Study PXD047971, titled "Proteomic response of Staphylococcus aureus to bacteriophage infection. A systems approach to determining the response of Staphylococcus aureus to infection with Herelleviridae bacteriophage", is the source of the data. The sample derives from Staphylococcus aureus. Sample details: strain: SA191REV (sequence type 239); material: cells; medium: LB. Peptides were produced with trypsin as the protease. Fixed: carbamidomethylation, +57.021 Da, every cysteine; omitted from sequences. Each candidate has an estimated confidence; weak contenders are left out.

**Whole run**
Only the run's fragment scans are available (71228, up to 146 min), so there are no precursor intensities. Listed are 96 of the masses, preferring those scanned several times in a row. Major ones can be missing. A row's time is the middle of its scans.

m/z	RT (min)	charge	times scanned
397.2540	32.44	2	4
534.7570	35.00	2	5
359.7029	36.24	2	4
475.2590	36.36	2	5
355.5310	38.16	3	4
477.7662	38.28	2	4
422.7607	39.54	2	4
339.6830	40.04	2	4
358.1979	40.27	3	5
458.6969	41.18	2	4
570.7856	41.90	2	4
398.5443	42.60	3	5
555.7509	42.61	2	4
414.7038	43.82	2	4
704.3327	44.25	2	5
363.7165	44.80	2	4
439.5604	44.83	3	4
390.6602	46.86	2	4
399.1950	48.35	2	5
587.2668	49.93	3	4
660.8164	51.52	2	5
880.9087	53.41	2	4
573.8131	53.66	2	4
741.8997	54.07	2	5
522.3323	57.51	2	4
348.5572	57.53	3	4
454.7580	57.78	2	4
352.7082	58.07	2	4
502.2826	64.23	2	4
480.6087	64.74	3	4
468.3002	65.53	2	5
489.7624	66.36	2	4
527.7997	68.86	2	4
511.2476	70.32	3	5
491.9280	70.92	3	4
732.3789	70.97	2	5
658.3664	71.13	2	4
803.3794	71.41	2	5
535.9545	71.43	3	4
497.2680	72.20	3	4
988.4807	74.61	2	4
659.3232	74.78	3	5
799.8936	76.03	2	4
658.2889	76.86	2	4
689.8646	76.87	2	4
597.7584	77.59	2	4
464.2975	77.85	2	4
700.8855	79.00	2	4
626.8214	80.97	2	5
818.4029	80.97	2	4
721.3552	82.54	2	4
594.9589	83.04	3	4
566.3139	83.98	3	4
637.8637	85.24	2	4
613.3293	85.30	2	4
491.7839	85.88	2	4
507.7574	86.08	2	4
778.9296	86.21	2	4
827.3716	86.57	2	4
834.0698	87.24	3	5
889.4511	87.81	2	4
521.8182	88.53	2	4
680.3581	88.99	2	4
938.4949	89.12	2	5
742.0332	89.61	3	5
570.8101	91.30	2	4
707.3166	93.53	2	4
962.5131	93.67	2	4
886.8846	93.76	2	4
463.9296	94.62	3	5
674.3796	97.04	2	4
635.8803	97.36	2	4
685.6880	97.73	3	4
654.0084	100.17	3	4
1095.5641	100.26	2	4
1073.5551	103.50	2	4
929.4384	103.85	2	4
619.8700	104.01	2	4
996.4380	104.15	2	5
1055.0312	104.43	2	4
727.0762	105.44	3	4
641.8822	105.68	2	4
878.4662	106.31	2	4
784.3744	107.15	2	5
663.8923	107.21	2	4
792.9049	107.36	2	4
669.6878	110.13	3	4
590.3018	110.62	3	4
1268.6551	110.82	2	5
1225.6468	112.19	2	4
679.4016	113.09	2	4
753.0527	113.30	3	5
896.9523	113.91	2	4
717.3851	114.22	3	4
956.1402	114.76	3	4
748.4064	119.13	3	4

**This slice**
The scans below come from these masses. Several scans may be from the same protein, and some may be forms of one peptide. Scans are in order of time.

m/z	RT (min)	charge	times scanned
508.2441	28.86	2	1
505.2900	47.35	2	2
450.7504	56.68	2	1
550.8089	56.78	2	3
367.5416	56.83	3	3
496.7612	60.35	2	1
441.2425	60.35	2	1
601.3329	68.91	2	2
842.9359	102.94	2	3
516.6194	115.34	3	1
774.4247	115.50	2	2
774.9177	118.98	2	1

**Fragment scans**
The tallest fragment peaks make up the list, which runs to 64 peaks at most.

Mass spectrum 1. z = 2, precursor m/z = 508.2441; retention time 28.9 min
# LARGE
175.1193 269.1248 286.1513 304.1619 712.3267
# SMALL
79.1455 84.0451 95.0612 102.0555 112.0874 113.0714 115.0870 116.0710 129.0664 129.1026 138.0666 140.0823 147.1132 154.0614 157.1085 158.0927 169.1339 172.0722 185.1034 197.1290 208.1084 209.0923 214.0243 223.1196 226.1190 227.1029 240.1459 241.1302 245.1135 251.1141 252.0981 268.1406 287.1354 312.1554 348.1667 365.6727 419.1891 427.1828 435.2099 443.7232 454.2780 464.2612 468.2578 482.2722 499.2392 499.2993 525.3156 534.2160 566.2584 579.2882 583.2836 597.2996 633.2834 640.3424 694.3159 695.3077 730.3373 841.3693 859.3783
Candidate: ERPVDDER 99%
From: HTH-type transcriptional regulator rot (rot, Q99TA4)
Peak annotations: y1 175.1193 | y2 304.1619 | y3 419.1891 | y4 534.2160 | y5 633.2834 | y6 730.3373 | y6++ 365.6727 | y7++ 443.7232 | b2 286.1513 | b4 482.2722 | b5 597.2996 | b6 712.3267 | b7 841.3693 | y1-H2O 157.1085 | y1-NH3 158.0927 | y2-NH3 287.1354 | y7-NH3++ 435.2099 | b2-H2O 268.1406 | b2-NH3 269.1248 | b4-H2O 464.2612 | b5-H2O 579.2882 | b6-H2O 694.3159 | a1 102.0555 | a4 454.2780 | precursor-H2O++ 499.2392 | int PV-CO 169.1339 | int PV 197.1290 | int PVD 312.1554 | int PVDD 427.1828 | int RPVD 468.2578 | E-H2O immonium 84.0451 | R-NH3 immonium 112.0874

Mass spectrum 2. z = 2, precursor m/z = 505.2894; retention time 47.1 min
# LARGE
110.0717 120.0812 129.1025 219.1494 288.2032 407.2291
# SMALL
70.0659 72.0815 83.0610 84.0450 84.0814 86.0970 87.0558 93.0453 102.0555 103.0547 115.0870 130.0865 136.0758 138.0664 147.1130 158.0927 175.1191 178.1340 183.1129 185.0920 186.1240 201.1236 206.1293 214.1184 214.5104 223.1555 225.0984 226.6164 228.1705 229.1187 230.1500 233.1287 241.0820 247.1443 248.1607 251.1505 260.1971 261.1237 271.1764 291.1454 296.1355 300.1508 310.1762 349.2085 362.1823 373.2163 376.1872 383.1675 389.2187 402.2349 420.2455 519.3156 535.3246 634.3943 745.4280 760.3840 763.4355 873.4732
Candidate: FVEVKPYK 99%
From: HTH-type transcriptional regulator rot (rot, Q99TA4)
Peak annotations: y1 147.1130 | y2 310.1762 | y3 407.2291 | y4 535.3246 | y5 634.3943 | y6 763.4355 | b2 247.1443 | b3 376.1872 | y1-H2O 129.1025 | y1-NH3 130.0865 | y3-H2O 389.2187 | y6-H2O 745.4280 | y6-H2O++ 373.2163 | a2 219.1494 | int VE-CO 201.1236 | int VK 228.1705 | int VE 229.1187 | int PY-CO 233.1287 | int PY 261.1237 | P immonium 70.0659 | V immonium 72.0815 | E-H2O immonium 84.0450 | K-NH3 immonium 84.0814 | E immonium 102.0555 | F immonium 120.0812 | Y immonium 136.0758

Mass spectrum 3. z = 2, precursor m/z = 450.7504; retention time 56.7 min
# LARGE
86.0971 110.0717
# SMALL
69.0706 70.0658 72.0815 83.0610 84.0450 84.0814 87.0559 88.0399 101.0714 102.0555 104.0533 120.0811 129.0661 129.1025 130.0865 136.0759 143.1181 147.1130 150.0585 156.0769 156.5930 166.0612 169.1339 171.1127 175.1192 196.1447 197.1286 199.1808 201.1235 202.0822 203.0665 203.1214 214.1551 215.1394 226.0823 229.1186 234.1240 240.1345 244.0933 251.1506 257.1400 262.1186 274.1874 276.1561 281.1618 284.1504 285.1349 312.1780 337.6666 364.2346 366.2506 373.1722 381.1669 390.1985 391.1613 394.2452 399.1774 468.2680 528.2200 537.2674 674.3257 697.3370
Candidate: IIHFNEK 98%
From: HTH-type transcriptional regulator rot (rot, Q99TA4)
Peak annotations: y1 147.1130 | y2 276.1561 | y3 390.1985 | y4 537.2674 | y5 674.3257 | y5++ 337.6666 | b3 364.2346 | y1-H2O 129.1025 | y1-NH3 130.0865 | y3-NH3 373.1722 | a2 199.1808 | int NE-H2O 226.0823 | int FN-CO 234.1240 | int NE 244.0933 | int IH 251.1506 | int HF-CO 257.1400 | int FN 262.1186 | int HF 285.1349 | int FNE 391.1613 | int HFN 399.1774 | int HFNE 528.2200 | E-H2O immonium 84.0450 | K-NH3 immonium 84.0814 | L/I immonium 86.0971 | N immonium 87.0559 | E immonium 102.0555 | H immonium 110.0717 | F immonium 120.0811

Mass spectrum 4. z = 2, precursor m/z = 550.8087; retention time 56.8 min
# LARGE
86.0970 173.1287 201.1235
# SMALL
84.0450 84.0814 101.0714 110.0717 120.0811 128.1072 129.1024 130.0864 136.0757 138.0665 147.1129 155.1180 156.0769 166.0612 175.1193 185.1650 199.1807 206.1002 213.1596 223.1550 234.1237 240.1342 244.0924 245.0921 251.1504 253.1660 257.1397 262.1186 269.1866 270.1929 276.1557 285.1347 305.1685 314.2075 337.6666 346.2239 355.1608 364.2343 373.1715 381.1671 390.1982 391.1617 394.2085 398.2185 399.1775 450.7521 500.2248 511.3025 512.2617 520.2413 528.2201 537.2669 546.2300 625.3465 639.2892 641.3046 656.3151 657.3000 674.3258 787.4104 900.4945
Compared with scan 3, this peptide measures about 200.12 Da heavier. The peaks in common include scan 3's y1, y2, y3, y4, y5 and y5++.
Candidate: TVIIHFNEK 99%
From: HTH-type transcriptional regulator rot (rot, Q99TA4)
Peak annotations: y1 147.1129 | y2 276.1557 | y3 390.1982 | y4 537.2669 | y5 674.3258 | y5++ 337.6666 | y6 787.4104 | y6++ 394.2085 | y7 900.4945 | y7++ 450.7521 | b2 201.1235 | b3 314.2075 | y1-H2O 129.1024 | y1-NH3 130.0864 | y3-NH3 373.1715 | y4-NH3 520.2413 | y5-H2O 656.3151 | y5-NH3 657.3000 | a2 173.1287 | int VI-CO 185.1650 | int VI 213.1596 | int IH-CO 223.1550 | int FN-CO 234.1237 | int NE 244.0924 | int IH 251.1504 | int HF-CO 257.1397 | int FN 262.1186 | int HF 285.1347 | int IIH 364.2343 | int FNE 391.1617 | int IHF 398.2185 | int HFN 399.1775 | int IIHF 511.3025 | int IHFN 512.2617 | int HFNE 528.2201 | E-H2O immonium 84.0450 | K-NH3 immonium 84.0814 | L/I immonium 86.0970 | H immonium 110.0717 | F immonium 120.0811

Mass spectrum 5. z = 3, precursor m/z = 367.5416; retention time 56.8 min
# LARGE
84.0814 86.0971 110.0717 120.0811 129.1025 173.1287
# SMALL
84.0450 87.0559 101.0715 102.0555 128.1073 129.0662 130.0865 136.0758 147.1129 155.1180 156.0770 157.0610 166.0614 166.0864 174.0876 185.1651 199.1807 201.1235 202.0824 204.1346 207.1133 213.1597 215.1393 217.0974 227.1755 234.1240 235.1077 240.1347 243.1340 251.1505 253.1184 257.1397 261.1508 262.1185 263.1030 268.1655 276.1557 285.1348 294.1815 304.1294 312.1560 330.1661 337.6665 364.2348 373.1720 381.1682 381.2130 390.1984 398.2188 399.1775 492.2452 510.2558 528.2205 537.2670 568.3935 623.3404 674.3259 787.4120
The same neutral mass as scan 4, in a different charge state and at about the same time. Shared peaks include that scan's b2, y1, y2, y3, y4, y5, y5++ and y6.
Candidate: TVIIHFNEK 99%
From: HTH-type transcriptional regulator rot (rot, Q99TA4)
Peak annotations: y1 147.1129 | y2 276.1557 | y3 390.1984 | y4 537.2670 | y5 674.3259 | y5++ 337.6665 | y6 787.4120 | b2 201.1235 | y1-H2O 129.1025 | y1-NH3 130.0865 | y3-NH3 373.1720 | a2 173.1287 | int VI-CO 185.1651 | int II-CO 199.1807 | int VI 213.1597 | int II 227.1755 | int FN-CO 234.1240 | int IH 251.1505 | int HF-CO 257.1397 | int FN 262.1185 | int HF 285.1348 | int IIH 364.2348 | int IHF 398.2188 | int HFN 399.1775 | int HFNE 528.2205 | E-H2O immonium 84.0450 | K-NH3 immonium 84.0814 | L/I immonium 86.0971 | N immonium 87.0559 | E immonium 102.0555 | H immonium 110.0717 | F immonium 120.0811

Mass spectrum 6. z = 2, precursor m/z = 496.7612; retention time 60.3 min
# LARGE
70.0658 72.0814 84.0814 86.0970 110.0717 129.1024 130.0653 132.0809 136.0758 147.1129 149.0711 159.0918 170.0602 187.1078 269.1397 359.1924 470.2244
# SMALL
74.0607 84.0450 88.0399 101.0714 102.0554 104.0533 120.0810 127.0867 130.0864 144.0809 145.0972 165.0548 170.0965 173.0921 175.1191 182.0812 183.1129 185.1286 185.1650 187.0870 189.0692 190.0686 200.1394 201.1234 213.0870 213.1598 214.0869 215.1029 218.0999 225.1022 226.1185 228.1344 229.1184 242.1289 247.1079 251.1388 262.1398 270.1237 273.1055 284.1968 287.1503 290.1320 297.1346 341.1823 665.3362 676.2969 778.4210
Candidate: DVLNNVYR 90%
From: UPF0297 protein SAV1617 (SAV1617, P60358)
Peak annotations: y1 175.1191 | y5 665.3362 | y6 778.4210 | b2 215.1029 | a1 88.0399 | a2 187.1078 | V immonium 72.0814 | L/I immonium 86.0970 | Y immonium 136.0758

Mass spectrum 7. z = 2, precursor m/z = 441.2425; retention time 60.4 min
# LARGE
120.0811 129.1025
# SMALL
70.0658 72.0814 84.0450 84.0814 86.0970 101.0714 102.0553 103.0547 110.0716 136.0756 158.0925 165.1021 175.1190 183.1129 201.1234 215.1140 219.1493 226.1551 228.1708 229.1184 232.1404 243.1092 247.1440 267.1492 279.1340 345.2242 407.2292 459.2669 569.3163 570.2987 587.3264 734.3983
Candidate: FVEVKPY 35%
From: HTH-type transcriptional regulator rot (rot, Q99TA4), if the peptide is right
Peak annotations: y2 279.1340 | y3 407.2292 | y6 734.3983 | b2 247.1440 | a2 219.1493 | int VE-CO 201.1234 | int KP 226.1551 | int VK 228.1708 | int VE 229.1184 | P immonium 70.0658 | V immonium 72.0814 | E-H2O immonium 84.0450 | K-NH3 immonium 84.0814 | E immonium 102.0553 | F immonium 120.0811 | Y immonium 136.0756

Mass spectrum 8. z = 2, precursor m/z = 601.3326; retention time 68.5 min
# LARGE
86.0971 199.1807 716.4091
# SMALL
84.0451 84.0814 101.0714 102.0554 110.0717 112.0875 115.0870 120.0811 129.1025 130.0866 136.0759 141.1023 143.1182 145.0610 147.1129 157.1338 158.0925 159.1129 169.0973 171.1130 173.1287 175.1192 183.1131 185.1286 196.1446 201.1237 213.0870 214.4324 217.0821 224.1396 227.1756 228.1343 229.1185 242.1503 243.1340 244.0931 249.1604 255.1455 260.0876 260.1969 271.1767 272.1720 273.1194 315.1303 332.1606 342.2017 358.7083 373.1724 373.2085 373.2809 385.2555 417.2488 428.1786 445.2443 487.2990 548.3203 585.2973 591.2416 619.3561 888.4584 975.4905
Candidate: LLSGDPAYIPR 99%
From: UPF0297 protein SAV1617 (SAV1617, P60358)
Peak annotations: y1 175.1192 | y2 272.1720 | y3 385.2555 | y4 548.3203 | y5 619.3561 | y6 716.4091 | y6++ 358.7083 | y8 888.4584 | y9 975.4905 | b2 227.1756 | y1-NH3 158.0925 | y2-NH3 255.1455 | a2 199.1807 | int PA-CO 141.1023 | int SG 145.0610 | int PA 169.0973 | int LS-CO 173.1287 | int LS-H2O 183.1131 | int LS 201.1237 | int DP 213.0870 | int SGD 260.0876 | int PAY 332.1606 | int LSGD 373.1724 | int PAYI 445.2443 | L/I immonium 86.0971 | R-NH3 immonium 112.0875 | Y immonium 136.0759

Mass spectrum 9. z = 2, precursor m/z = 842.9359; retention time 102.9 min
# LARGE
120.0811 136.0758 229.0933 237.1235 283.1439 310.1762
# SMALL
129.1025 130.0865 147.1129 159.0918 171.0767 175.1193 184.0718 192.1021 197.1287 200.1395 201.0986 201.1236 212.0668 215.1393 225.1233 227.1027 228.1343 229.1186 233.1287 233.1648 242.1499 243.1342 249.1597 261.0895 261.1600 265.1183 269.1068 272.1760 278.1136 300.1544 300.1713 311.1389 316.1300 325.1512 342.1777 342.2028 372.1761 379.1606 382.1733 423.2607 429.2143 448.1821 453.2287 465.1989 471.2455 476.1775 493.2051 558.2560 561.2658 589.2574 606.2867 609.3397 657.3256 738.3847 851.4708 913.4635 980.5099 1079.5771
Candidate: TYNNLVELEWIYK 99%
From: HTH-type transcriptional regulator rot (rot, Q99TA4)
Peak annotations: y1 147.1129 | y2 310.1762 | y3 423.2607 | y4 609.3397 | y5 738.3847 | y6 851.4708 | y7 980.5099 | y8 1079.5771 | b2 265.1183 | b3 379.1606 | b4 493.2051 | b5 606.2867 | y1-H2O 129.1025 | y1-NH3 130.0865 | b4-NH3 476.1775 | b5-NH3 589.2574 | a2 237.1235 | int NL-CO 200.1395 | int NN-CO 201.0986 | int VE-CO 201.1236 | int EL-CO 215.1393 | int EL-H2O 225.1233 | int NL 228.1343 | int NN 229.0933 | int VE 229.1186 | int EL 243.1342 | int WI-CO 272.1760 | int YN 278.1136 | int WI 300.1713 | int EW 316.1300 | int NNL 342.1777 | int LVE 342.2028 | int ELE 372.1761 | int LEW 429.2143 | int VELE 471.2455 | int ELEW 558.2560 | Y immonium 136.0758 | W immonium 159.0918

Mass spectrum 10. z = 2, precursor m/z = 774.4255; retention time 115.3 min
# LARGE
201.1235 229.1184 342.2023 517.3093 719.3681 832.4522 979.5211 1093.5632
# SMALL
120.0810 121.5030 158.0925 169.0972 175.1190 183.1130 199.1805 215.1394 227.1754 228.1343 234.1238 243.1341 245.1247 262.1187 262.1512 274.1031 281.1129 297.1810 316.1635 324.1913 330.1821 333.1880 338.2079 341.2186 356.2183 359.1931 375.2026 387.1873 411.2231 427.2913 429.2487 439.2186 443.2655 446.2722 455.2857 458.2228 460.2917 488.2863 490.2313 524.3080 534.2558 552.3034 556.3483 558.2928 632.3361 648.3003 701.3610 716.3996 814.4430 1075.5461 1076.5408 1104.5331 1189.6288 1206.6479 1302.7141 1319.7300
Candidate: VELLNFISDAIASR 99%
From: HTH-type transcriptional regulator rot (rot, Q99TA4)
Peak annotations: y1 175.1190 | y2 262.1512 | y3 333.1880 | y4 446.2722 | y5 517.3093 | y6 632.3361 | y7 719.3681 | y8 832.4522 | y9 979.5211 | y10 1093.5632 | y11 1206.6479 | y12 1319.7300 | b2 229.1184 | b3 342.2023 | b4 455.2857 | b6 716.3996 | y1-NH3 158.0925 | y2-NH3 245.1247 | y3-NH3 316.1635 | y4-NH3 429.2487 | y7-H2O 701.3610 | y8-H2O 814.4430 | y10-H2O 1075.5461 | y10-NH3 1076.5408 | y11-NH3 1189.6288 | y12-NH3 1302.7141 | b3-H2O 324.1913 | b5-NH3 552.3034 | a2 201.1235 | a4 427.2913 | int LL-CO 199.1805 | int EL-CO 215.1394 | int LL 227.1754 | int LN 228.1343 | int NF-CO 234.1238 | int EL 243.1341 | int NF 262.1187 | int SDA 274.1031 | int ELL-H2O 338.2079 | int LLN 341.2186 | int ELL 356.2183 | int LNF 375.2026 | int ISDA 387.1873 | int LLNF 488.2863 | F immonium 120.0810

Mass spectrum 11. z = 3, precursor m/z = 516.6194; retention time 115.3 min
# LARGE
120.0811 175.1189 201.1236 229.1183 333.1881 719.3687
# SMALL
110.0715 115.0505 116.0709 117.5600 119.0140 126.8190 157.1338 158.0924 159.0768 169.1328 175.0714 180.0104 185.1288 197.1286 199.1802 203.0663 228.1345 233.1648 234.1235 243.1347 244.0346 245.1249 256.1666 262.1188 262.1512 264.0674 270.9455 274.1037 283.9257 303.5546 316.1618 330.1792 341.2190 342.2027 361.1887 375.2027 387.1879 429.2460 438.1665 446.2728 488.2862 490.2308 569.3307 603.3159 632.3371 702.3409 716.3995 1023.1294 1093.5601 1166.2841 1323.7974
Same neutral mass as scan 10, at another charge and at about the same time. Shared peaks include that scan's b6, y1, y2, y3, y4, y6, y7 and y10.
Candidate: VELLNFISDAIASR 99%
From: HTH-type transcriptional regulator rot (rot, Q99TA4)
Peak annotations: y1 175.1189 | y2 262.1512 | y3 333.1881 | y4 446.2728 | y6 632.3371 | y7 719.3687 | y10 1093.5601 | b2 229.1183 | b3 342.2027 | b5 569.3307 | b6 716.3995 | y1-NH3 158.0924 | y2-NH3 245.1249 | y3-NH3 316.1618 | y4-NH3 429.2460 | y7-NH3 702.3409 | a2 201.1236 | int AI-CO 157.1338 | int AS 159.0768 | int SD-CO 175.0714 | int AI 185.1288 | int SD 203.0663 | int LN 228.1345 | int NF-CO 234.1235 | int EL 243.1347 | int AIA 256.1666 | int NF 262.1188 | int SDA 274.1037 | int LLN 341.2190 | int LNF 375.2027 | int ISDA 387.1879 | int LLNF 488.2862 | F immonium 120.0811

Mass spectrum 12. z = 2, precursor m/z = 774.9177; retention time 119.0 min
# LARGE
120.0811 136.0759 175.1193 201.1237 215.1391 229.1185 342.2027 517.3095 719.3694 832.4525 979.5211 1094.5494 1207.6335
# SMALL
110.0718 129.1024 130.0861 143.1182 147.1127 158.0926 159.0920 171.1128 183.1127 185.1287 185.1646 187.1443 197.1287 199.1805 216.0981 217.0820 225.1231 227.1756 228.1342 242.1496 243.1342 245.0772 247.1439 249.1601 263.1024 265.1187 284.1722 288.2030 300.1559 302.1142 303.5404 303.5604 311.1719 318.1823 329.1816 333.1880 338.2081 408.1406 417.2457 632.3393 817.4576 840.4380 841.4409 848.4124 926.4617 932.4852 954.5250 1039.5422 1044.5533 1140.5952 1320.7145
Compared with scan 10, this peptide measures about 0.98 Da heavier. The peaks in common include scan 10's b3, y1, y3, y5, y6, y7, y8 and y9. Shifted by that mass: that scan's y10 to 1094.5494, y11 to 1207.6335, y12 to 1320.7145.
Candidate: VELLN(+0.98)FISDAIASR 99%
From: HTH-type transcriptional regulator rot (rot, Q99TA4)
Peak annotations: y1 175.1193 | y3 333.1880 | y5 517.3095 | y6 632.3393 | y7 719.3694 | y8 832.4525 | y9 979.5211 | y10 1094.5494 | y11 1207.6335 | y12 1320.7145 | b2 229.1185 | b3 342.2027 | y1-NH3 158.0926 | a2 201.1237 | int AI 185.1287 | int LL-CO 199.1805 | int EL-CO 215.1391 | int EL-H2O 225.1231 | int LL 227.1756 | int EL 243.1342 | int N(+0.98)F 263.1024 | int DAI 300.1559 | F immonium 120.0811

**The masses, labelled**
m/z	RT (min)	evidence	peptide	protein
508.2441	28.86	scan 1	ERPVDDER	rot
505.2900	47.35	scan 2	FVEVKPYK	rot
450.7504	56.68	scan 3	IIHFNEK	rot
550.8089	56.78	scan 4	TVIIHFNEK	rot
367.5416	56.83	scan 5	TVIIHFNEK	rot
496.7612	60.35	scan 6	DVLNNVYR	SAV1617
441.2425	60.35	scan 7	FVEVKPY (only a guess)	rot, if the peptide is right
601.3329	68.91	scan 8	LLSGDPAYIPR	SAV1617
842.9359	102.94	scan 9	TYNNLVELEWIYK	rot
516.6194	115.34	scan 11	VELLNFISDAIASR	rot
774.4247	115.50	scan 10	VELLNFISDAIASR	rot
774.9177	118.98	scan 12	VELLN(+0.98)FISDAIASR	rot

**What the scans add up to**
- Scans 1, 2, 3, 4, 5, 9, 10, 11 and 12: 6 peptides of HTH-type transcriptional regulator rot (rot, Q99TA4). These scans cover residues 93-100, 104-133 and 139-152 of its 166 residues. Scan 7 may belong here too.
- Scans 6 and 8: 2 peptides of UPF0297 protein SAV1617 (SAV1617, P60358). These scans cover residues 22-29 and 46-56 of its 86 residues.